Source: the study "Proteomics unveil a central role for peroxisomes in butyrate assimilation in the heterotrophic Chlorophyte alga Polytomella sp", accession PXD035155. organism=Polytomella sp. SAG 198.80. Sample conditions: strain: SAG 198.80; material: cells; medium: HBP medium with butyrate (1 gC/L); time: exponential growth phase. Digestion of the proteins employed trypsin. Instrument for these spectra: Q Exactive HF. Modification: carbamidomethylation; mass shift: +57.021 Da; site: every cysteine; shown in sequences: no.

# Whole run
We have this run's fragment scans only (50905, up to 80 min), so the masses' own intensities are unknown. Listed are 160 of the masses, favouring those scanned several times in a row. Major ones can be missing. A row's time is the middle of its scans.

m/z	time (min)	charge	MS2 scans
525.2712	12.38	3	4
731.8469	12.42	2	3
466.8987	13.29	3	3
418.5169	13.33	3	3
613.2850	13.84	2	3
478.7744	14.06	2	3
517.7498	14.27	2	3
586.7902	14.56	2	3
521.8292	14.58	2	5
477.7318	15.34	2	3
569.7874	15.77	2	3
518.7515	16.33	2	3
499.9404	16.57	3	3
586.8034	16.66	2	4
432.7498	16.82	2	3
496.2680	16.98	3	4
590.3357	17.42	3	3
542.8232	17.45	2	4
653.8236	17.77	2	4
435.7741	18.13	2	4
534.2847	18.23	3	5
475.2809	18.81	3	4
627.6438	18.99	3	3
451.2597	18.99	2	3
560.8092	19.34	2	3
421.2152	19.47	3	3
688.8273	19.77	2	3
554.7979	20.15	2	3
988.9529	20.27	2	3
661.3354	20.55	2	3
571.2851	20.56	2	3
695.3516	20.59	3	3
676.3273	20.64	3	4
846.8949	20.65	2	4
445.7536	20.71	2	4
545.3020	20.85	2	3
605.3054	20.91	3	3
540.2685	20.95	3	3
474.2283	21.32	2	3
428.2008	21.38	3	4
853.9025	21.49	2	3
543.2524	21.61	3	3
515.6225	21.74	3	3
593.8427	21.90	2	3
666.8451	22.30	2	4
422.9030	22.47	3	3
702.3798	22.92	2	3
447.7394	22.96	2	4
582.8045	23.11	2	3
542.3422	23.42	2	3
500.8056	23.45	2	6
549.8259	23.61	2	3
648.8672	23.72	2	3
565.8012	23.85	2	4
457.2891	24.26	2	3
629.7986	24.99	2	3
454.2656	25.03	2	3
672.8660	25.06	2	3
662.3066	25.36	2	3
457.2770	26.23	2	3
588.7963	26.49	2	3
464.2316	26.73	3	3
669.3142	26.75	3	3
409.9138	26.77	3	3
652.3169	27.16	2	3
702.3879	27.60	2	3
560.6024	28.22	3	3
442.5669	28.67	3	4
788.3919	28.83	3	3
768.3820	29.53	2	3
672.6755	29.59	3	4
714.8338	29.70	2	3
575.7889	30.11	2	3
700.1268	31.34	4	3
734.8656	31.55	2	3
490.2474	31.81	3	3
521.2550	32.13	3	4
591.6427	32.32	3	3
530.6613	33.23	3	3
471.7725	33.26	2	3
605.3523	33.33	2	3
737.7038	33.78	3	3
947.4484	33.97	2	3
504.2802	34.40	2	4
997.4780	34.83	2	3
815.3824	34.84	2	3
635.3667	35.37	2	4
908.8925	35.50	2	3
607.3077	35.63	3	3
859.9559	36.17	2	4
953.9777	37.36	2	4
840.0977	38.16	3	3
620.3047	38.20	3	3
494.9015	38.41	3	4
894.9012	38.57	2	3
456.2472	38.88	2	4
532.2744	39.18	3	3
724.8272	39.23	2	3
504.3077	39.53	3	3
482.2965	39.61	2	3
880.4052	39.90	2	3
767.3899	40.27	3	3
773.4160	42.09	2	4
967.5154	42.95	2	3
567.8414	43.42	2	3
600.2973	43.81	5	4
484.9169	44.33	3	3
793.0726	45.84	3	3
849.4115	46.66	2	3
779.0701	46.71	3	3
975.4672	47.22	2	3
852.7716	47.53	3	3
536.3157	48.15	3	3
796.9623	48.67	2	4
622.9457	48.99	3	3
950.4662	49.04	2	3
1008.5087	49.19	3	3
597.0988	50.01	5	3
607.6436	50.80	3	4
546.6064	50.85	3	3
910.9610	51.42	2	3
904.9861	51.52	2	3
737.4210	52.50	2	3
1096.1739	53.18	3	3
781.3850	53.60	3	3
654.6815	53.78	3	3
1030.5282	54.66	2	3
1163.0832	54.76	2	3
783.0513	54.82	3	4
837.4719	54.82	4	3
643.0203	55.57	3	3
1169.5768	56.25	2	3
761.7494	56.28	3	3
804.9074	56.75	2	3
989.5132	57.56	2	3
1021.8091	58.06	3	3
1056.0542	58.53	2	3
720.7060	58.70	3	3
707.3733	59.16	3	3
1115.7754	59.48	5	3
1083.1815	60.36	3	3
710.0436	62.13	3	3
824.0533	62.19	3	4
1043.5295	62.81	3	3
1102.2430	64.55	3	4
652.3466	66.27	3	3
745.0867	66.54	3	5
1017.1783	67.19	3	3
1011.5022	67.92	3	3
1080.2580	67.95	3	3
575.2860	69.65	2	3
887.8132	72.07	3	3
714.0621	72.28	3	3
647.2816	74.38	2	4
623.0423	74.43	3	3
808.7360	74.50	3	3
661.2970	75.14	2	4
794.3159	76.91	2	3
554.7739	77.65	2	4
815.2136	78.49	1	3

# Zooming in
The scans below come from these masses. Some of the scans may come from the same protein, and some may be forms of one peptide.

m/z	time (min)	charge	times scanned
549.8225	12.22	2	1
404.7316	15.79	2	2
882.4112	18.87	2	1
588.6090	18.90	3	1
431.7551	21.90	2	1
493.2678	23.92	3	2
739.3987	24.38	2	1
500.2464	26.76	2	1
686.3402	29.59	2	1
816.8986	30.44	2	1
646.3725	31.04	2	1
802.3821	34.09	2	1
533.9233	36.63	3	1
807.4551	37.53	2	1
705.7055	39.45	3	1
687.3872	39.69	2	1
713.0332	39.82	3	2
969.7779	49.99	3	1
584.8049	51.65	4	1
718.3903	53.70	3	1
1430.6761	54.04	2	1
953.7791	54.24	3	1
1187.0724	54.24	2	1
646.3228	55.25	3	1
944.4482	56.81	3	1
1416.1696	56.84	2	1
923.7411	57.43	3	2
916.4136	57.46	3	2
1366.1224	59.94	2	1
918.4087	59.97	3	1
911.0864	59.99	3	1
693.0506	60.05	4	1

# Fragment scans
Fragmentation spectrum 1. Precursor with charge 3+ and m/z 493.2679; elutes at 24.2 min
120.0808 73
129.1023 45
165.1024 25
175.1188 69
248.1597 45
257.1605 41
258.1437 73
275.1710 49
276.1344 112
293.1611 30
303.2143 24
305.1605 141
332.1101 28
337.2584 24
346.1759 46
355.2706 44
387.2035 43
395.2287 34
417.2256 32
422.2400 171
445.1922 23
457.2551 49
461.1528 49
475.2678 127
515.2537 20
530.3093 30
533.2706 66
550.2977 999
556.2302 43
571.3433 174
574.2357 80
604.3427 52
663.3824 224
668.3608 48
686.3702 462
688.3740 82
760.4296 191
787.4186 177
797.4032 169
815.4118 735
First choice: KLLTDDEIGAFQK - 0.99
Marked peaks: {"120.0808": "Imm-F", "129.1023": "y1-H2O", "257.1605": "y2-H2O", "258.1437": "y2-NH3", "275.1710": "y2", "276.1344": "internal FQ", "332.1101": "internal TDD", "337.2584": "b3-H2O", "355.2706": "b3", "422.2400": "y3", "445.1922": "internal LTDD", "461.1528": "internal TDDE", "475.2678": "y4-H2O", "533.2706": "y5-NH3", "550.2977": "y5", "571.3433": "b5", "663.3824": "y6", "668.3608": "b6-H2O", "686.3702": "b6", "787.4186": "a7", "797.4032": "b7-H2O", "815.4118": "b7"}

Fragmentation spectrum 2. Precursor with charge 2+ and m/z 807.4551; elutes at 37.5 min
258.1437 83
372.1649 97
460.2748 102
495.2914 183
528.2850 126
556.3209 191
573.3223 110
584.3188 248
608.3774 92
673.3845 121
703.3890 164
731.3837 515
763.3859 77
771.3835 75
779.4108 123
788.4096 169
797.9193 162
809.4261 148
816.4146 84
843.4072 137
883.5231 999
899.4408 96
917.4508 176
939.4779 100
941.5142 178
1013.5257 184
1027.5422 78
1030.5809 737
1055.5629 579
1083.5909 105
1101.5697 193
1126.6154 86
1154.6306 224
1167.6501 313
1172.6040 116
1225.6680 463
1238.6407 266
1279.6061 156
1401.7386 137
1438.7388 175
First choice: LVYAHFPINVAIEK - 0.99
Marked peaks: {"258.1437": "y2-H2O", "372.1649": "internal YAH", "460.2748": "y4", "495.2914": "internal PINVA", "528.2850": "b9 2+", "556.3209": "a5", "584.3188": "b5", "608.3774": "internal PINVAI", "673.3845": "y6", "703.3890": "a6", "731.3837": "b6", "883.5231": "y8", "941.5142": "b8", "1030.5809": "y9", "1055.5629": "b9", "1154.6306": "b10", "1167.6501": "y10", "1225.6680": "b11", "1401.7386": "y12"}

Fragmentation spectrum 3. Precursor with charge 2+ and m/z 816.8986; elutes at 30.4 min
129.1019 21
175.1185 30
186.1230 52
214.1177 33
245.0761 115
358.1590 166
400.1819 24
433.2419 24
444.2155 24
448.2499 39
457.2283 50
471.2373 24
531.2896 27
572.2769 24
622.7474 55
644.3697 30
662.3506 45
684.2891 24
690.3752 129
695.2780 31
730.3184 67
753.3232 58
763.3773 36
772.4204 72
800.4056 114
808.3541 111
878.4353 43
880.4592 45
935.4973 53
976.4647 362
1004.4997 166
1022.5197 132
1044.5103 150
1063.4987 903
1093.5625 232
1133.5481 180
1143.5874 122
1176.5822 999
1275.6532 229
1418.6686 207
First choice: DELVLSGNDIESVSR - 0.90
Marked peaks: {"175.1185": "y1", "245.0761": "b2", "358.1590": "b3", "400.1819": "internal GNDI", "448.2499": "y4", "457.2283": "b4", "690.3752": "y6", "976.4647": "y9", "1063.4987": "y10", "1176.5822": "y11", "1275.6532": "y12"}

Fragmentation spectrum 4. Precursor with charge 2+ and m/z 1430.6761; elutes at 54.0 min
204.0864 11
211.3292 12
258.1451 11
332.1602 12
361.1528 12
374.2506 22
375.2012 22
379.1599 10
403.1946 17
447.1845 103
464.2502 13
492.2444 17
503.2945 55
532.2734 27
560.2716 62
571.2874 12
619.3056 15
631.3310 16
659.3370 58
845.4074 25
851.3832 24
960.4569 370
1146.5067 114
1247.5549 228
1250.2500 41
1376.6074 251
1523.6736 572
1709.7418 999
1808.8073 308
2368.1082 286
First choice: GLSYAPYADLVWFETGEPNMDEARK at M+1 - 0.90
Marked peaks: {"258.1451": "b3", "332.1602": "internal YAP", "374.2506": "y3", "403.1946": "b4-H2O", "447.1845": "internal PYAD", "464.2502": "a5", "492.2444": "b5", "503.2945": "y4", "560.2716": "internal PYADL", "571.2874": "b6-H2O", "659.3370": "internal PYADLV", "845.4074": "y7-H2O", "960.4569": "y8", "1146.5067": "y10", "1247.5549": "y11", "1376.6074": "y12", "1523.6736": "y13", "1709.7418": "y14", "1808.8073": "y15", "2368.1082": "y20"}

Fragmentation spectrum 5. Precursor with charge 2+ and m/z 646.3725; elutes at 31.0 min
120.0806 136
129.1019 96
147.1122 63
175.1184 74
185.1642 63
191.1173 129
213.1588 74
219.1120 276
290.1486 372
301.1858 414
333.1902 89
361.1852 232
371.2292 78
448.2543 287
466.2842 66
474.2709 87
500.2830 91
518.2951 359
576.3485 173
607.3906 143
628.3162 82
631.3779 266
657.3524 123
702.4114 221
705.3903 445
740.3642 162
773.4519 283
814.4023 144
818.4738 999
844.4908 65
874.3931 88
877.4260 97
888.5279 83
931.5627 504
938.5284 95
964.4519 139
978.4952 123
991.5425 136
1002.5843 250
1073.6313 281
First choice: FAAAILEKFPGK - 0.99
Marked peaks: {"120.0806": "Imm-F", "129.1019": "y1-H2O", "147.1122": "y1", "191.1173": "a2", "219.1120": "b2", "290.1486": "b3", "301.1858": "y3", "333.1902": "a4", "361.1852": "b4", "371.2292": "internal LEK", "448.2543": "y4", "466.2842": "y8 2+", "474.2709": "b5", "518.2951": "internal LEKF", "576.3485": "y5", "705.3903": "y6", "818.4738": "y7", "844.4908": "b8", "931.5627": "y8", "1073.6313": "y10"}

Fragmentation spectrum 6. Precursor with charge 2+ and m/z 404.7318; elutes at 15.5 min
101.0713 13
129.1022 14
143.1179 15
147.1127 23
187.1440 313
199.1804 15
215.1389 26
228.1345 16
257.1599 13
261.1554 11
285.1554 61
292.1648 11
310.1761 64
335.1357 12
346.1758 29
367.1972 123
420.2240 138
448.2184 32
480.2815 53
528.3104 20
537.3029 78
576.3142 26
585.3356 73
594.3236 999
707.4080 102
First choice: TLGGLGYK - 0.99
Marked peaks: {"129.1022": "y1-H2O", "147.1127": "y1", "187.1440": "a2", "215.1389": "b2", "228.1345": "internal LGG", "285.1554": "internal GGLG", "292.1648": "y2-H2O", "310.1761": "y2", "367.1972": "y3", "480.2815": "y4", "537.3029": "y5", "594.3236": "y6", "707.4080": "y7"}

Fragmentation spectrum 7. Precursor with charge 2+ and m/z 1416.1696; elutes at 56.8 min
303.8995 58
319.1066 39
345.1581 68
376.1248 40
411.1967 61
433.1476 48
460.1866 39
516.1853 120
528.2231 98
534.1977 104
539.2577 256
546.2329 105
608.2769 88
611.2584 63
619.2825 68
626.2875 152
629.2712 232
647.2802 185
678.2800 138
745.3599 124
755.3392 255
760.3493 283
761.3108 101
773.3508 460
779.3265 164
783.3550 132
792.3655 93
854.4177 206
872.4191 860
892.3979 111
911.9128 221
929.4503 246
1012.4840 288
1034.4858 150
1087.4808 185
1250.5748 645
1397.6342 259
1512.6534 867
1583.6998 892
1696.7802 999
First choice: ATTHQSFVGTGYFDAISGVITGGSCALN - 0.90
Marked peaks: {"319.1066": "internal SCA", "345.1581": "internal CAL", "376.1248": "internal GSCA", "411.1967": "b4", "460.1866": "y4-NH3", "539.2577": "b5", "546.2329": "y5-H2O", "608.2769": "b6-H2O", "626.2875": "b6", "678.2800": "y7", "745.3599": "a7", "755.3392": "b7-H2O", "761.3108": "y8-H2O", "773.3508": "b7", "779.3265": "y8", "783.3550": "b15-H2O 2+", "792.3655": "b15 2+", "854.4177": "b8-H2O", "872.4191": "b8", "892.3979": "y9", "911.9128": "b18-H2O 2+", "929.4503": "b9", "1012.4840": "b10-H2O", "1250.5748": "b12", "1397.6342": "b13", "1512.6534": "b14", "1583.6998": "b15", "1696.7802": "b16"}

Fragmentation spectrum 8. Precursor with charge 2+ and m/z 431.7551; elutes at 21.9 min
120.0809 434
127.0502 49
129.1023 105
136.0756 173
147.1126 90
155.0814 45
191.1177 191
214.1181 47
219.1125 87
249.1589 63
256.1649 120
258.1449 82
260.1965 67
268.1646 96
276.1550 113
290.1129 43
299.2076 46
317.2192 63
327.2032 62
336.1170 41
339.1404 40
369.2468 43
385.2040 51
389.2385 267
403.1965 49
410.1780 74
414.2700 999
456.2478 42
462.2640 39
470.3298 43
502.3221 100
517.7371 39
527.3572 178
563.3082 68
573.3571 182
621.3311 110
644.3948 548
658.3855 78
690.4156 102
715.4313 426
Compared with scan 5, this peptide measures about 429.23 Da lighter. Recurring here: that scan's b2 and y1. Moved by the same mass: scan 5's y6 to 276.1550 (y2 here), y7 to 389.2385 (y3 here), y8 to 502.3221 (y4 here), y10 to 644.3948 (y6 here).
First choice: FAAAILEK - 0.99
Marked peaks: {"120.0809": "Imm-F", "129.1023": "y1-H2O", "147.1126": "y1", "191.1177": "a2", "214.1181": "internal AAA", "219.1125": "b2", "256.1649": "internal AAI", "258.1449": "y2-H2O", "276.1550": "y2", "327.2032": "internal AAAI", "369.2468": "internal AAIL", "389.2385": "y3", "502.3221": "y4", "573.3571": "y5", "644.3948": "y6", "715.4313": "y7"}
Further peaks fit a co-eluting peptide: GDYIPGLK (2+, m/z 431.74): y2 260.1965, y3 317.2192, b3 336.1170, y4 414.2700, y5 527.3572, y6 690.4156

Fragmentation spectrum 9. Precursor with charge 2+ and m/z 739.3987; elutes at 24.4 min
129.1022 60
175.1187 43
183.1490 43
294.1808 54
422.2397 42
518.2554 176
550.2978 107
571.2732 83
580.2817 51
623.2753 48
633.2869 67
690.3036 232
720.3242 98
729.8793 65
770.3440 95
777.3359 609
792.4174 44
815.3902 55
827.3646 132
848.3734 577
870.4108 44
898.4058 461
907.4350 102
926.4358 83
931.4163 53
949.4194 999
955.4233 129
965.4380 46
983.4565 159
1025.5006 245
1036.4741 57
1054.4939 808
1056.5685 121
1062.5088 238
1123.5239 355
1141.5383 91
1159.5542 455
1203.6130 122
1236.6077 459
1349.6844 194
First choice: KLLTDDEIGAFQK - 0.99
Marked peaks: {"129.1022": "y1-H2O", "422.2397": "y3", "550.2978": "y5", "792.4174": "y7", "907.4350": "y8", "1056.5685": "b10", "1123.5239": "y10", "1203.6130": "b11", "1236.6077": "y11", "1349.6844": "y12"}

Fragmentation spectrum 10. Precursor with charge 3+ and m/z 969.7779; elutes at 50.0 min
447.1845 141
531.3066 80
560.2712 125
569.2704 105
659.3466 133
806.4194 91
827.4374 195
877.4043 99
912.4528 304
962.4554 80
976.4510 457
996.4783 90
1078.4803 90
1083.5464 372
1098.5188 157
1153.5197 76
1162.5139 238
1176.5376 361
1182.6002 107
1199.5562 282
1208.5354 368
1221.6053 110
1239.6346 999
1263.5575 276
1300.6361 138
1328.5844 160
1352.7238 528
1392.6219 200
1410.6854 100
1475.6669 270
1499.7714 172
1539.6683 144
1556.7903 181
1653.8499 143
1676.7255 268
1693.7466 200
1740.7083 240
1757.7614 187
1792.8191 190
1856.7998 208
First choice: GLSYAPYADLVW[+31.9898]FETGEPNM[+15.9949]DEARK - 0.40
Marked peaks: {"447.1845": "internal PYAD", "560.2712": "internal PYADL", "912.4528": "y8-CH4SO", "976.4510": "y8", "1078.4803": "y18 2+", "1098.5188": "y10-CH4SO", "1162.5139": "y10", "1176.5376": "y20-CH4SO 2+", "1199.5562": "y11-CH4SO", "1208.5354": "y20 2+", "1263.5575": "y11", "1475.6669": "y13-CH4SO", "1539.6683": "y13", "1693.7466": "y14-CH4SO", "1740.7083": "y14-NH3", "1757.7614": "y14", "1792.8191": "y15-CH4SO", "1856.7998": "y15"}

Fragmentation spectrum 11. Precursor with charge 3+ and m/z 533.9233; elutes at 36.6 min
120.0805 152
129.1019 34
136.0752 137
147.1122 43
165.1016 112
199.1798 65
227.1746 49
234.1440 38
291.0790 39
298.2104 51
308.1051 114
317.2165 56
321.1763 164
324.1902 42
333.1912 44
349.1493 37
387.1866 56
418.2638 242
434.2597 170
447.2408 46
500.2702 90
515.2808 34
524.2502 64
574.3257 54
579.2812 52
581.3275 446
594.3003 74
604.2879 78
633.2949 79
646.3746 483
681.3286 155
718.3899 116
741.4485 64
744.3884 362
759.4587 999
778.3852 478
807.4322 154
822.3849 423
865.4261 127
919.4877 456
First choice: LLAYNCSPSFNWK - 0.99
Marked peaks: {"120.0805": "Imm-F", "129.1019": "y1-H2O", "136.0752": "Imm-Y", "147.1122": "y1", "199.1798": "a2", "227.1746": "b2", "298.2104": "b3", "333.1912": "y2", "349.1493": "internal AYN", "447.2408": "y3", "594.3003": "y4", "681.3286": "y5", "778.3852": "y6", "822.3849": "b7", "865.4261": "y7"}

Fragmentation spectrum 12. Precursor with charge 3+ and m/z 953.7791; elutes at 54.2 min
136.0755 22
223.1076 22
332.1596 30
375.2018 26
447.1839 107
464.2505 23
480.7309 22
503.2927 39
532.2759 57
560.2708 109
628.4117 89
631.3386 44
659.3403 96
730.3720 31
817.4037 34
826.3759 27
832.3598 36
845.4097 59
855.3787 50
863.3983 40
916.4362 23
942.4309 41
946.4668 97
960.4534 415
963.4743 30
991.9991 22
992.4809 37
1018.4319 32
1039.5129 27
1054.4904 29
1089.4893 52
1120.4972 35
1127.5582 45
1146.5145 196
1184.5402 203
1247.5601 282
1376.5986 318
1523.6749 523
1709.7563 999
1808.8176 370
First choice: GLSYAPYADLVWFETGEPNMDEARK - 0.99
Marked peaks: {"136.0755": "Imm-Y", "332.1596": "internal YAP", "447.1839": "internal PYAD", "480.7309": "y8 2+", "503.2927": "y4", "560.2708": "internal PYADL", "659.3403": "internal PYADLV", "855.3787": "y14 2+", "863.3983": "y7", "942.4309": "y8-H2O", "960.4534": "y8", "1054.4904": "y18 2+", "1089.4893": "y9", "1146.5145": "y10", "1184.5402": "y20 2+", "1247.5601": "y11", "1376.5986": "y12", "1523.6749": "y13", "1709.7563": "y14", "1808.8176": "y15"}

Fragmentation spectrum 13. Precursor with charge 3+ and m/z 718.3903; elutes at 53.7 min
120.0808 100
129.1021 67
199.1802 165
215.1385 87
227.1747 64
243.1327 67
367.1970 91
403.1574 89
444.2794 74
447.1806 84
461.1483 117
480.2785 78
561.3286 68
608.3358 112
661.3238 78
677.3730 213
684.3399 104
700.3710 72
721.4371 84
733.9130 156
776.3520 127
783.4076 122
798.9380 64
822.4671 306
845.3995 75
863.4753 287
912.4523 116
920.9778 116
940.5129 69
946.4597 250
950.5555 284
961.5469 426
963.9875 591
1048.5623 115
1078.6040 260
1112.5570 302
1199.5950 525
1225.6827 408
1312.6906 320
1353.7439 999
First choice: none found

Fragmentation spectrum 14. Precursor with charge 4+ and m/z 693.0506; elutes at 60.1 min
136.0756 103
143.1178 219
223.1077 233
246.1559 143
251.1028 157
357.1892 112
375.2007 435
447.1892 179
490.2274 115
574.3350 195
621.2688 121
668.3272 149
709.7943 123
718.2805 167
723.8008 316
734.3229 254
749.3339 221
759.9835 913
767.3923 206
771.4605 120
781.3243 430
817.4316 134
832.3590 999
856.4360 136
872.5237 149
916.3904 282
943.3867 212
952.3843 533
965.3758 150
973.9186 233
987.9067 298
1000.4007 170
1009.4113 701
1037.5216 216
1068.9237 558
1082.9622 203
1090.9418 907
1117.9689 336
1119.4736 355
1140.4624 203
First choice: GLSYAPYADLVWFETGEPNMDEAR + a potassium ion in place of a proton (+37.956 Da) (site open) - 0.40
Marked peaks: {"136.0756": "Imm-Y", "143.1178": "a2", "223.1077": "internal SY-CO", "246.1559": "y2", "251.1028": "internal SY", "357.1892": "y3-H2O", "375.2007": "y3", "447.1892": "internal PYAD", "490.2274": "y4", "621.2688": "y5", "718.2805": "y6-NH3", "832.3590": "y7", "916.3904": "y15 2+", "943.3867": "y8-H2O", "965.3758": "y16-NH3 2+", "973.9186": "y16 2+", "1000.4007": "y9-H2O", "1009.4113": "y17 2+", "1090.9418": "y18 2+", "1119.4736": "y10"}

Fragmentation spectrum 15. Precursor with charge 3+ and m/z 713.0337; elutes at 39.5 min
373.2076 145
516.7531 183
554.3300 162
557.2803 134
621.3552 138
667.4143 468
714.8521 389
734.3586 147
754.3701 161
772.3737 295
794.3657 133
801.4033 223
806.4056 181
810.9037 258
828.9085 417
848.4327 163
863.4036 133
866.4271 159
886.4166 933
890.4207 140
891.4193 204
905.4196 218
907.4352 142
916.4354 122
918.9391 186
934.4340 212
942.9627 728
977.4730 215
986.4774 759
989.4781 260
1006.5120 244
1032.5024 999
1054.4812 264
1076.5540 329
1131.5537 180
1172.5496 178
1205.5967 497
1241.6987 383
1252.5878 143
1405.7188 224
First choice: QLISSQDIVVPEACSIEVK + a sodium ion in place of a proton (+21.982 Da) (site open) - 0.40
Marked peaks: {"516.7531": "y9 2+", "557.2803": "y10-H2O 2+", "794.3657": "b7", "806.4056": "y7", "890.4207": "b8-NH3", "907.4352": "b8", "989.4781": "b9-NH3", "1006.5120": "b9", "1032.5024": "y9", "1131.5537": "y10"}

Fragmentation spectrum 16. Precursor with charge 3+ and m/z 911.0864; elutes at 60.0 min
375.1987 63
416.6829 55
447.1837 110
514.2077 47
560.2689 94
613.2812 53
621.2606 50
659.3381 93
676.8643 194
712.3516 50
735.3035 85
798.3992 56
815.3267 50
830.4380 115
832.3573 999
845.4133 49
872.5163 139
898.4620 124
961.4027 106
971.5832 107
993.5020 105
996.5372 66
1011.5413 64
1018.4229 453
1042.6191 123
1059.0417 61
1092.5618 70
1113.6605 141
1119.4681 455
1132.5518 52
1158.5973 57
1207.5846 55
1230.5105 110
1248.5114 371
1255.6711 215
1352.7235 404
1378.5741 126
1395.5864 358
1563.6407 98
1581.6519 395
Against scan 12, this peptide measures about 128.08 Da lighter. Shifted by that mass, divided by the ion's charge: scan 12's y7 to 735.3035 (y6 here), y8 to 832.3573 (y7 here), y8 2+ to 416.6829 (y7 2+ here), y9 to 961.4027 (y8 here), y10 to 1018.4229 (y9 here).
First choice: GLSYAPYADLVWFETGEPNMDEAR - 0.90
Marked peaks: {"375.1987": "y3", "416.6829": "y7 2+", "447.1837": "internal PYAD", "560.2689": "internal PYADL", "621.2606": "y5", "659.3381": "internal PYADLV", "735.3035": "y6", "815.3267": "y7-NH3", "832.3573": "y7", "961.4027": "y8", "1018.4229": "y9", "1119.4681": "y10", "1132.5518": "b11-H2O", "1230.5105": "y11-H2O", "1248.5114": "y11", "1395.5864": "y12", "1563.6407": "y13-H2O", "1581.6519": "y13"}

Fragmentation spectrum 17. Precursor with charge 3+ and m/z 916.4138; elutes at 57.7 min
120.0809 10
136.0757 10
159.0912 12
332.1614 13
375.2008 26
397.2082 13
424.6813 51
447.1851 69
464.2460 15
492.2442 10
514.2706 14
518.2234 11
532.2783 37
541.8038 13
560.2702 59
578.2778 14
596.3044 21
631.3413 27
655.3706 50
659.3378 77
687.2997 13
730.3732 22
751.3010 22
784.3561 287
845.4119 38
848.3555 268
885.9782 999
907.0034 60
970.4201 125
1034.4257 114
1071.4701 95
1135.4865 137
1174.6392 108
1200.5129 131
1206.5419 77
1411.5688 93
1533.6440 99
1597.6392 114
Compared with scan 16, this peptide measures about 15.98 Da heavier. Shared peaks include scan 16's y3. Shifted by that mass, divided by the ion's charge: that scan's y6 to 751.3010, y7 to 848.3555, y7 2+ to 424.6813, y9 to 1034.4257, y12 to 1411.5688.
First choice: GLSYAPYADLVWFETGEPNM[+15.9949]DEAR - 0.90
Marked peaks: {"120.0809": "Imm-F", "136.0757": "Imm-Y", "159.0912": "Imm-W", "332.1614": "internal YAP", "375.2008": "y3", "424.6813": "y7 2+", "447.1851": "internal PYAD", "464.2460": "a5", "492.2442": "b5", "560.2702": "internal PYADL", "659.3378": "internal PYADLV", "687.2997": "y6-CH4SO", "751.3010": "y6", "784.3561": "y7-CH4SO", "848.3555": "y7", "970.4201": "y9-CH4SO", "1034.4257": "y9", "1071.4701": "y18-NH3 2+", "1135.4865": "y10", "1200.5129": "y11-CH4SO", "1411.5688": "y12", "1597.6392": "y13"}

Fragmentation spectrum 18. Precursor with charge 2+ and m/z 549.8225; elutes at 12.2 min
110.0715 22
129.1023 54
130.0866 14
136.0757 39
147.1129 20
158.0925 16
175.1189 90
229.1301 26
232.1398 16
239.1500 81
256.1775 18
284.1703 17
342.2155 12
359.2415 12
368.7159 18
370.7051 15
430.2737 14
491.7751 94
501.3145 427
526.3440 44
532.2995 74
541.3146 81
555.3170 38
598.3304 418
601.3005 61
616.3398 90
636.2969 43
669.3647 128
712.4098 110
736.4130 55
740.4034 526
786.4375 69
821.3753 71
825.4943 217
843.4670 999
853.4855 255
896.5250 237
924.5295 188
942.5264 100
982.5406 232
First choice: VRGGIDAAIAR - 0.99
Marked peaks: {"158.0925": "y1-NH3", "175.1189": "y1", "229.1301": "y2-NH3", "239.1500": "b2-NH3", "256.1775": "b2", "342.2155": "y3-NH3", "359.2415": "y3", "370.7051": "b8 2+", "430.2737": "y4", "491.7751": "y10-NH3 2+", "501.3145": "y5", "541.3146": "precursor-NH3 2+", "598.3304": "b6", "616.3398": "y6", "669.3647": "b7", "712.4098": "a8", "740.4034": "b8", "786.4375": "y8", "825.4943": "a9", "843.4670": "y9", "853.4855": "b9", "896.5250": "a10", "924.5295": "b10", "982.5406": "y10-NH3"}

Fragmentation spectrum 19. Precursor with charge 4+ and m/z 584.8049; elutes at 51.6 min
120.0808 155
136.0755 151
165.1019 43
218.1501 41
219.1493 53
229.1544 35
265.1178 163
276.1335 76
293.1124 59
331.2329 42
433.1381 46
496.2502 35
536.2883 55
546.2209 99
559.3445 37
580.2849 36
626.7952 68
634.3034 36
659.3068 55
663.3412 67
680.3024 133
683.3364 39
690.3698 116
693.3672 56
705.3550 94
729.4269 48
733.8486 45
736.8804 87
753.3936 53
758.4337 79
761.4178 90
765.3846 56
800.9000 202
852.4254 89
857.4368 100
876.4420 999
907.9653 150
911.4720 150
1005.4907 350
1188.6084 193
First choice: FQFVTLAGFHALNHGMFSLAK - 0.99
Marked peaks: {"120.0808": "Imm-F", "218.1501": "y2", "276.1335": "b2", "331.2329": "y3", "663.3412": "y12 2+", "736.8804": "y13 2+", "753.3936": "y7", "765.3846": "y14 2+", "800.9000": "y15 2+", "857.4368": "y16 2+", "907.9653": "y17 2+", "1188.6084": "y11"}

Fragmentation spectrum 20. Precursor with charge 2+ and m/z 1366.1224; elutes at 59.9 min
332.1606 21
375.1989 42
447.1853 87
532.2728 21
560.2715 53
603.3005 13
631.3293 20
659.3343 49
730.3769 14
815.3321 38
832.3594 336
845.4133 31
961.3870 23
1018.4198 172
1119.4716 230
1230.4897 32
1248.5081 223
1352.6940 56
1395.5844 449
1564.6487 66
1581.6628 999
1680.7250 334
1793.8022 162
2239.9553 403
The same neutral mass as scan 16, in a different charge state and at about the same time. The peaks in common include scan 16's y3, y7, y8, y9, y10, y11, y12 and y13.
First choice: GLSYAPYADLVWFETGEPNMDEAR - 0.90
Marked peaks: {"332.1606": "internal YAP", "375.1989": "y3", "447.1853": "internal PYAD", "560.2715": "internal PYADL", "659.3343": "internal PYADLV", "815.3321": "y7-NH3", "832.3594": "y7", "961.3870": "y8", "1018.4198": "y9", "1119.4716": "y10", "1230.4897": "y11-H2O", "1248.5081": "y11", "1395.5844": "y12", "1564.6487": "y13-NH3", "1581.6628": "y13", "1680.7250": "y14", "1793.8022": "y15", "2239.9553": "y19"}

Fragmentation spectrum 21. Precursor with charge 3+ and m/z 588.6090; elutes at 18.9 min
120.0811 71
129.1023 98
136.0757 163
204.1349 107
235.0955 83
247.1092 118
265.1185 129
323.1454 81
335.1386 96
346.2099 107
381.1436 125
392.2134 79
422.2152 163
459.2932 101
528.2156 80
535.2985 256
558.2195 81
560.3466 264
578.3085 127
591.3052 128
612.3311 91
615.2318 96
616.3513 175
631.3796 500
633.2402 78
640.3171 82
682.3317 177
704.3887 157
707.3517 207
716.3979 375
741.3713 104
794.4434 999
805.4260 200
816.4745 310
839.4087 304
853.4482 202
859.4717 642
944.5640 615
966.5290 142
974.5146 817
First choice: EYAETGM[+15.9949]TAYATLQAK - 0.90
Marked peaks: {"129.1023": "y1-H2O", "136.0757": "Imm-Y", "265.1185": "a2", "346.2099": "y3", "459.2932": "y4", "560.3466": "y5", "631.3796": "y6", "794.4434": "y7", "966.5290": "y9"}

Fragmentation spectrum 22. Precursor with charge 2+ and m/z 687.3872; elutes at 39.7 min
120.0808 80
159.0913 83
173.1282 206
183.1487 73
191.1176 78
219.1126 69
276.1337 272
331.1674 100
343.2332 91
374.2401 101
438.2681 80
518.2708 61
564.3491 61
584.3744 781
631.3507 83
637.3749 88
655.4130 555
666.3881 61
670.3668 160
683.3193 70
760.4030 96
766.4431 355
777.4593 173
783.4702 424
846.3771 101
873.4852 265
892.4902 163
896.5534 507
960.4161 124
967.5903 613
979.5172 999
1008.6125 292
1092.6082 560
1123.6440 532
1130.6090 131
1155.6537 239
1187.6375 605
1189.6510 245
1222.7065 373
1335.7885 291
First choice: AFGMAIQAPLAGVK - 0.99
Marked peaks: {"120.0808": "Imm-F", "191.1176": "a2", "219.1126": "b2", "276.1337": "b3", "374.2401": "y4", "438.2681": "internal PLAGV", "584.3744": "y6", "655.4130": "y7", "766.4431": "y8-NH3", "783.4702": "y8", "896.5534": "y9", "967.5903": "y10", "1155.6537": "y12"}
Further peaks fit a co-eluting peptide: SLGSDYTLVDGERLPLPVK (3+, m/z 687.04): y3 343.2332, y9 1008.6125, y10 1123.6440, y11 1222.7065, y12 1335.7885

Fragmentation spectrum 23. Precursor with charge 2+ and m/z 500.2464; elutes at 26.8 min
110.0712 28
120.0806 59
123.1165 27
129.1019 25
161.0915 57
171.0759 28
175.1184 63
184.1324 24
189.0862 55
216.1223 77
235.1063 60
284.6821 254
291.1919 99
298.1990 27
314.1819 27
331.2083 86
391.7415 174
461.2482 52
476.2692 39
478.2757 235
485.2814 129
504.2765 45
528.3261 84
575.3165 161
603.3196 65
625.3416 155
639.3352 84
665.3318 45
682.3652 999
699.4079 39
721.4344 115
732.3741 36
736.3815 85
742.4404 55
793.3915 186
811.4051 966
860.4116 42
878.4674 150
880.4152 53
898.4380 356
First choice: TSEGFFGVR - 0.99
Marked peaks: {"120.0806": "Imm-F", "161.0915": "a2", "171.0759": "b2-H2O", "175.1184": "y1", "189.0862": "b2", "314.1819": "y3-NH3", "331.2083": "y3", "461.2482": "y4-NH3", "478.2757": "y4", "625.3416": "y5", "665.3318": "y6-NH3", "682.3652": "y6", "793.3915": "y7-H2O", "811.4051": "y7", "898.4380": "y8"}

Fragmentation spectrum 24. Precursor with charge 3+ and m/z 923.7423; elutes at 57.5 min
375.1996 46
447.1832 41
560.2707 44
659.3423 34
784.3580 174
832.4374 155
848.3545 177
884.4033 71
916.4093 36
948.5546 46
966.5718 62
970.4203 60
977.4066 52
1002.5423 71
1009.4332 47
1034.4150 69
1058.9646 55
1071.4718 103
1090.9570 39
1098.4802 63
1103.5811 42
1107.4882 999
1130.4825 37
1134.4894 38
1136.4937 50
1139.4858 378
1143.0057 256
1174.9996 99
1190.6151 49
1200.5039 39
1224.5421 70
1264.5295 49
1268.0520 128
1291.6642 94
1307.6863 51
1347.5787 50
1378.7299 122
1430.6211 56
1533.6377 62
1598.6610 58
First choice: GLSYAPYADLVWFETGEPNM[+15.9949]DEAR plus a sodium ion in place of a proton (+21.982 Da), site not determined - 0.40
Marked peaks: {"375.1996": "y3", "447.1832": "internal PYAD", "560.2707": "internal PYADL", "659.3423": "internal PYADLV", "784.3580": "y7-CH4SO", "848.3545": "y7", "884.4033": "y15-CH4SO 2+", "916.4093": "y15 2+", "970.4203": "y9-CH4SO", "977.4066": "y8", "1009.4332": "y17 2+", "1034.4150": "y9", "1058.9646": "y18-CH4SO 2+", "1071.4718": "y10-CH4SO", "1090.9570": "y18 2+", "1107.4882": "y19-CH4SO 2+", "1130.4825": "y19-H2O 2+", "1139.4858": "y19 2+", "1143.0057": "y20-CH4SO 2+", "1174.9996": "y20 2+", "1347.5787": "y23-H2O 2+"}

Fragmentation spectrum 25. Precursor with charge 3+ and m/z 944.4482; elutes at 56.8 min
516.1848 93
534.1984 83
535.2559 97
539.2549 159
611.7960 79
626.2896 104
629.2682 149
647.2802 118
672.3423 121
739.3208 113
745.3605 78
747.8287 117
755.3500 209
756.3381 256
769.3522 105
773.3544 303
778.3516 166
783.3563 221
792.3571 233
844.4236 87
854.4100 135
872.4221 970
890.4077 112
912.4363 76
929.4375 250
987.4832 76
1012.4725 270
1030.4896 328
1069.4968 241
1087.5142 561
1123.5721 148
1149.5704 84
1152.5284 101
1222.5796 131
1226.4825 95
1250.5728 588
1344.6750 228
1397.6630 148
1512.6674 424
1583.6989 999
The same neutral mass as scan 7, at another charge and at about the same time. Recurring here: scan 7's b6, b7, b8, b9, b12, b14, b15 and b15 2+.
First choice: ATTHQSFVGTGYFDAISGVITGGSCALN - 0.90
Marked peaks: {"535.2559": "b11-H2O 2+", "539.2549": "b5", "626.2896": "b6", "745.3605": "a7", "747.8287": "b14-H2O 2+", "755.3500": "b7-H2O", "773.3544": "b7", "783.3563": "b15-H2O 2+", "792.3571": "b15 2+", "844.4236": "a8", "854.4100": "b8-H2O", "872.4221": "b8", "929.4375": "b9", "1012.4725": "b10-H2O", "1030.4896": "b10", "1069.4968": "b11-H2O", "1087.5142": "b11", "1222.5796": "a12", "1250.5728": "b12", "1512.6674": "b14", "1583.6989": "b15"}

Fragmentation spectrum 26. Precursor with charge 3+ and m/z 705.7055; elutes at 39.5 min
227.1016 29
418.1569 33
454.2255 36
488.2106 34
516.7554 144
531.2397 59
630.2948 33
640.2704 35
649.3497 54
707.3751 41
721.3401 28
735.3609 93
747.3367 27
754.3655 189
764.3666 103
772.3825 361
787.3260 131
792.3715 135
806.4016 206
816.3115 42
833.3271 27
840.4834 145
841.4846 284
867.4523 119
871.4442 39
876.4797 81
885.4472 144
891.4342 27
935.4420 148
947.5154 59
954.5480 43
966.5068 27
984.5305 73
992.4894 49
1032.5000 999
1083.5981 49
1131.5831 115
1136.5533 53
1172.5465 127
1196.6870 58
First choice: QLISSQDIVVPEACSIEVK - 0.90
Marked peaks: {"227.1016": "internal PE", "418.1569": "internal SSQD", "516.7554": "y9 2+", "735.3609": "y6", "754.3655": "b7-H2O", "772.3825": "b7", "806.4016": "y7", "867.4523": "b8-H2O", "885.4472": "b8", "935.4420": "y8", "966.5068": "b9-H2O", "984.5305": "b9", "1032.5000": "y9", "1083.5981": "b10", "1131.5831": "y10"}
Further peaks fit a co-eluting peptide: RNDDDEAKEEMYSFVTVAEDQTTK (4+, m/z 706.07): y7 792.3715, b7 816.3115, y8 891.4342, y9 992.4894

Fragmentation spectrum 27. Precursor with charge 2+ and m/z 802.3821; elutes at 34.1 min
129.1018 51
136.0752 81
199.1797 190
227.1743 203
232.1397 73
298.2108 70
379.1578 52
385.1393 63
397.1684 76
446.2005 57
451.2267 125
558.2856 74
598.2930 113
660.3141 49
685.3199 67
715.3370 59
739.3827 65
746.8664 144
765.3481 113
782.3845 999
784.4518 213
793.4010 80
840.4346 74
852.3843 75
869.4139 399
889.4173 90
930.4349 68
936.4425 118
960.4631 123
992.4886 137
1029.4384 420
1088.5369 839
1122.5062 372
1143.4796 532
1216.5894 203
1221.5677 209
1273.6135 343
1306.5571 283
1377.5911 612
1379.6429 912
Against scan 11, the neutral mass is about 4.00 Da heavier. Shared peaks include scan 11's b2 and b3. Moved by the same mass: scan 11's y4 to 598.2930, y5 to 685.3199, y6 to 782.3845, y7 to 869.4139.
First choice: LLAYNCSPSFNW[+3.9949]K - 0.90
Marked peaks: {"129.1018": "y1-H2O", "136.0752": "Imm-Y", "199.1797": "a2", "227.1743": "b2", "298.2108": "b3", "446.2005": "internal PSFN", "451.2267": "y3", "558.2856": "b5-NH3", "598.2930": "y4", "685.3199": "y5", "765.3481": "y6-NH3", "782.3845": "y6", "852.3843": "y7-NH3", "869.4139": "y7", "1029.4384": "y8", "1143.4796": "y9", "1306.5571": "y10", "1377.5911": "y11"}

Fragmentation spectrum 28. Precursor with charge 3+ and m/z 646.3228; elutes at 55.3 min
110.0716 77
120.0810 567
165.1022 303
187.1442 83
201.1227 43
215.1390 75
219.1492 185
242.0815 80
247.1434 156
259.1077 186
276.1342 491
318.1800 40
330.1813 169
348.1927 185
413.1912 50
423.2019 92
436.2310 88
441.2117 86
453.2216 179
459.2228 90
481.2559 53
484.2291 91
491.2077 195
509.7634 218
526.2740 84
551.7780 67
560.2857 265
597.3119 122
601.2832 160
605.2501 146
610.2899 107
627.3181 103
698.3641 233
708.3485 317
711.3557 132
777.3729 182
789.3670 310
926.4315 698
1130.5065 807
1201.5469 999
Against scan 19, the neutral mass is about 399.24 Da lighter. Shared peaks include that scan's b2. Moved by the same mass, divided by the ion's charge: that scan's y11 to 789.3670 (y7 here), y15 2+ to 601.2832 (y11 2+ here), y17 2+ to 708.3485 (y13 2+ here).
First choice: FQFVTLAGFHALNHGMF - 0.99
Marked peaks: {"110.0716": "Imm-H", "120.0810": "Imm-F", "187.1442": "internal TL-CO", "201.1227": "internal VT", "215.1390": "internal TL", "219.1492": "internal FV-CO", "247.1434": "internal FV", "259.1077": "b2-NH3", "276.1342": "b2", "330.1813": "internal FVT-H2O", "348.1927": "internal FVT", "413.1912": "internal AGFH", "423.2019": "b3", "436.2310": "internal HALN", "491.2077": "y4", "601.2832": "y11 2+", "605.2501": "y5", "708.3485": "y13 2+", "789.3670": "y7", "926.4315": "y8", "1201.5469": "y11"}

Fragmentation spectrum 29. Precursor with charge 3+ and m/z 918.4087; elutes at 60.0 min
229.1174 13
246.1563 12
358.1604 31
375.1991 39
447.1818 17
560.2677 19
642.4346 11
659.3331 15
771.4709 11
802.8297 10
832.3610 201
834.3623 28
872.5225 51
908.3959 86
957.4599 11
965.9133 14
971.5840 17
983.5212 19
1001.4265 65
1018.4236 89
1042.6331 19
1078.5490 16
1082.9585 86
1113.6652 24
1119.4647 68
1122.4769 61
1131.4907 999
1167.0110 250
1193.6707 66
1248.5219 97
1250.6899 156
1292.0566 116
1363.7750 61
Relative to scan 16, this peptide measures about 21.97 Da heavier. Shared peaks include scan 16's y3, y7, y9, y10 and y11.
First choice: GLSYAPYADLVWFETGEPNMDEAR plus a sodium ion in place of a proton (+21.982 Da), site not determined - 0.90
Marked peaks: {"246.1563": "y2", "375.1991": "y3", "832.3610": "y7", "965.9133": "y16 2+", "1001.4265": "y17 2+", "1018.4236": "y9", "1082.9585": "y18 2+", "1119.4647": "y10", "1122.4769": "y19-H2O 2+", "1131.4907": "y19 2+", "1167.0110": "y20 2+", "1248.5219": "y11", "1292.0566": "y22 2+"}

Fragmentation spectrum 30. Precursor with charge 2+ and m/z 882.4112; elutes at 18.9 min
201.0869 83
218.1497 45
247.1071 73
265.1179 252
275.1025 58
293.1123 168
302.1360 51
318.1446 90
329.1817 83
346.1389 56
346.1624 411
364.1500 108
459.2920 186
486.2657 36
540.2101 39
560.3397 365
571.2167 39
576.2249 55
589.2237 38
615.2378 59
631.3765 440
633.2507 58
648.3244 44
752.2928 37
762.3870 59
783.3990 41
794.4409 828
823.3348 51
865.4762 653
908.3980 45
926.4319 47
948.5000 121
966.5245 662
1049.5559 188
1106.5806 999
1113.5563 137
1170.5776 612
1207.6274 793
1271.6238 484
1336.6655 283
Same neutral mass as scan 21, at another charge and at about the same time. Recurring here: that scan's y4, y5, y6, y7 and y9.
First choice: EYAETGM[+15.9949]TAYATLQAK - 0.99
Marked peaks: {"201.0869": "internal AE", "218.1497": "y2", "265.1179": "a2", "275.1025": "b2-H2O", "293.1123": "b2", "302.1360": "internal AET", "329.1817": "y3-NH3", "346.1389": "b3-H2O", "364.1500": "b3", "459.2920": "y4", "560.3397": "y5", "576.2249": "b5-H2O", "631.3765": "y6", "633.2507": "b6-H2O", "794.4409": "y7", "865.4762": "y8", "966.5245": "y9", "1049.5559": "y10-CH4SO", "1106.5806": "y11-CH4SO", "1113.5563": "y10", "1170.5776": "y11", "1207.6274": "y12-CH4SO", "1271.6238": "y12", "1336.6655": "y13-CH4SO"}

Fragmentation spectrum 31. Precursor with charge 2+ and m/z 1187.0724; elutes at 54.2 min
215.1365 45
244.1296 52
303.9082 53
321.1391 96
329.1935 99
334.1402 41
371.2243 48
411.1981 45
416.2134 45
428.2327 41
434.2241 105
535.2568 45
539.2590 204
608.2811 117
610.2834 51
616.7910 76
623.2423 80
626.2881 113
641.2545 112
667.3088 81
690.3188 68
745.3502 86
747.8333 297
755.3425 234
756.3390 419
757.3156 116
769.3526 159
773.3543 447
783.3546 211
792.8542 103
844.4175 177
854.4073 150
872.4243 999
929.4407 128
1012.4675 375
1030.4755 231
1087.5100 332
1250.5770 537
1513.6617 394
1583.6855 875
Against scan 25, the neutral mass is about 458.19 Da lighter. Shared peaks include that scan's b5, b6, b7, b8, b9, b11 and b12.
First choice: ATTHQSFVGTGYFDAISGVITGGS - 0.99
Marked peaks: {"215.1365": "internal IT", "244.1296": "internal SGV", "321.1391": "y4", "334.1402": "internal FDA", "411.1981": "b4", "416.2134": "y5-H2O", "434.2241": "y5", "539.2590": "b5", "608.2811": "b6-H2O", "616.7910": "b12-H2O 2+", "626.2881": "b6", "690.3188": "b13-H2O 2+", "747.8333": "b14-H2O 2+", "755.3425": "b7-H2O", "756.3390": "b7-NH3", "773.3543": "b7", "783.3546": "b15-H2O 2+", "854.4073": "b8-H2O", "872.4243": "b8", "929.4407": "b9", "1012.4675": "b10-H2O", "1087.5100": "b11", "1250.5770": "b12"}

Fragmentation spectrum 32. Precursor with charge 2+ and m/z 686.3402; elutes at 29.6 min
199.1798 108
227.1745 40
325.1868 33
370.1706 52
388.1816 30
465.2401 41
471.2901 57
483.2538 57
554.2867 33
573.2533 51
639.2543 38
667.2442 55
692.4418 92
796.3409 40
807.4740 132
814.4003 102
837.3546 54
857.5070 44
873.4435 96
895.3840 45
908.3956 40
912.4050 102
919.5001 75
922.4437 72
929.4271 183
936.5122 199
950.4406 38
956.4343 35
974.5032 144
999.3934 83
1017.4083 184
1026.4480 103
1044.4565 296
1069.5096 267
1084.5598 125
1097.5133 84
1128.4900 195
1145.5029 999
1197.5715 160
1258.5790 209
First choice: LLTDDEIGAFQK with a sodium ion in place of a proton (+21.982 Da) (unlocalised) - 0.90
Marked peaks: {"199.1798": "a2", "227.1745": "b2", "573.2533": "y10 2+", "814.4003": "y7", "912.4050": "y8-NH3", "922.4437": "a9", "929.4271": "y8", "950.4406": "b9", "1026.4480": "y9-H2O", "1044.4565": "y9", "1069.5096": "a10", "1097.5133": "b10", "1128.4900": "y10-NH3", "1145.5029": "y10", "1258.5790": "y11"}

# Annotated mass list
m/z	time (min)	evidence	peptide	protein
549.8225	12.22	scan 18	VRGGIDAAIAR	Isocitrate lyase (A0A7S0YDB3)
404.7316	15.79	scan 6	TLGGLGYK	Isocitrate lyase (A0A7S0YDB3)
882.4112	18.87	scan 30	EYAETGM[+15.9949]TAYATLQAK	Isocitrate lyase (A0A7S0YDB3)
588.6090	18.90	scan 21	EYAETGM[+15.9949]TAYATLQAK	Isocitrate lyase (A0A7S0YDB3)
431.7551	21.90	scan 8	FAAAILEK	Isocitrate lyase (A0A7S0YDB3)
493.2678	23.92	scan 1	KLLTDDEIGAFQK	Isocitrate lyase (A0A7S0YDB3)
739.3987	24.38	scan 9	KLLTDDEIGAFQK	Isocitrate lyase (A0A7S0YDB3)
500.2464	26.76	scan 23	TSEGFFGVR	Isocitrate lyase (A0A7S0YDB3)
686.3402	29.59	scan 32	LLTDDEIGAFQK plus a sodium ion in place of a proton (+21.982 Da), site not determined	Isocitrate lyase (A0A7S0YDB3)
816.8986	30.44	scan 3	DELVLSGNDIESVSR	Large ribosomal subunit protein uL6 alpha-beta domain-containing protein (A0A6U0XEJ6)
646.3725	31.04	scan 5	FAAAILEKFPGK	Isocitrate lyase (A0A7S0YDB3)
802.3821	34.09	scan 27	LLAYNCSPSFNW[+3.9949]K	Isocitrate lyase (A0A7S0YDB3)
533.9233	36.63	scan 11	LLAYNCSPSFNWK	Isocitrate lyase (A0A7S0YDB3)
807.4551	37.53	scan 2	LVYAHFPINVAIEK	Large ribosomal subunit protein uL6 alpha-beta domain-containing protein (A0A6U0XEJ6)
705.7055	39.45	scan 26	QLISSQDIVVPEACSIEVK	Large ribosomal subunit protein uL6 alpha-beta domain-containing protein (A0A6U0XEJ6)
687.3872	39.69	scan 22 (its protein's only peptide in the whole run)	AFGMAIQAPLAGVK	Uncharacterized protein (A0A7S0UWT8) (rests on one peptide)
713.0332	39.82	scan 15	QLISSQDIVVPEACSIEVK with a sodium ion in place of a proton (+21.982 Da); the site is not settled (only a guess)	Large ribosomal subunit protein uL6 alpha-beta domain-containing protein (A0A6U0XEJ6), if the peptide is right
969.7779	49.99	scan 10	GLSYAPYADLVW[+31.9898]FETGEPNM[+15.9949]DEARK (only a guess)	Isocitrate lyase (A0A7S0YDB3), if the peptide is right
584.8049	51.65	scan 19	FQFVTLAGFHALNHGMFSLAK	Isocitrate lyase (A0A7S0YDB3)
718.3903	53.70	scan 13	unassigned	-
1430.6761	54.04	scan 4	GLSYAPYADLVWFETGEPNMDEARK at M+1	Isocitrate lyase (A0A7S0YDB3)
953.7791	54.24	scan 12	GLSYAPYADLVWFETGEPNMDEARK	Isocitrate lyase (A0A7S0YDB3)
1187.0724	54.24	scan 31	ATTHQSFVGTGYFDAISGVITGGS	Isocitrate lyase (A0A7S0YDB3)
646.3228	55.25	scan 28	FQFVTLAGFHALNHGMF	Isocitrate lyase (A0A7S0YDB3)
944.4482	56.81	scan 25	ATTHQSFVGTGYFDAISGVITGGSCALN	Isocitrate lyase (A0A7S0YDB3)
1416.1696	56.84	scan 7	ATTHQSFVGTGYFDAISGVITGGSCALN	Isocitrate lyase (A0A7S0YDB3)
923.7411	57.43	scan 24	GLSYAPYADLVWFETGEPNM[+15.9949]DEAR + a sodium ion in place of a proton (+21.982 Da) (site open) (only a guess)	Isocitrate lyase (A0A7S0YDB3), if the peptide is right
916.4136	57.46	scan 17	GLSYAPYADLVWFETGEPNM[+15.9949]DEAR	Isocitrate lyase (A0A7S0YDB3)
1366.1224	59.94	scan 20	GLSYAPYADLVWFETGEPNMDEAR	Isocitrate lyase (A0A7S0YDB3)
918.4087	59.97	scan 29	GLSYAPYADLVWFETGEPNMDEAR with a sodium ion in place of a proton (+21.982 Da) (unlocalised)	Isocitrate lyase (A0A7S0YDB3)
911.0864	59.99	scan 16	GLSYAPYADLVWFETGEPNMDEAR	Isocitrate lyase (A0A7S0YDB3)
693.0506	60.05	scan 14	GLSYAPYADLVWFETGEPNMDEAR plus a potassium ion in place of a proton (+37.956 Da), site not determined (only a guess)	Isocitrate lyase (A0A7S0YDB3), if the peptide is right

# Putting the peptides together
- Scans 1, 4, 5, 6, 7, 8, 9, 11, 12, 16, 17, 18, 19, 20, 21, 23, 25, 27, 28, 29, 30, 31 and 32: 15 peptides of Isocitrate lyase (PPAR00522_LOCUS6381, A0A7S0YDB3, Polytomella parva). These scans cover residues 16-141 and 152-179 of its 186 residues. Scans 10, 14 and 24 may belong here too.
- Scans 2, 3 and 26: 3 peptides of Large ribosomal subunit protein uL6 alpha-beta domain-containing protein (PPAR00522_LOCUS15896, A0A6U0XEJ6, Polytomella parva). These scans cover residues 3-21, 95-108 and 143-157 of its 190 residues. Scan 15 may belong here too.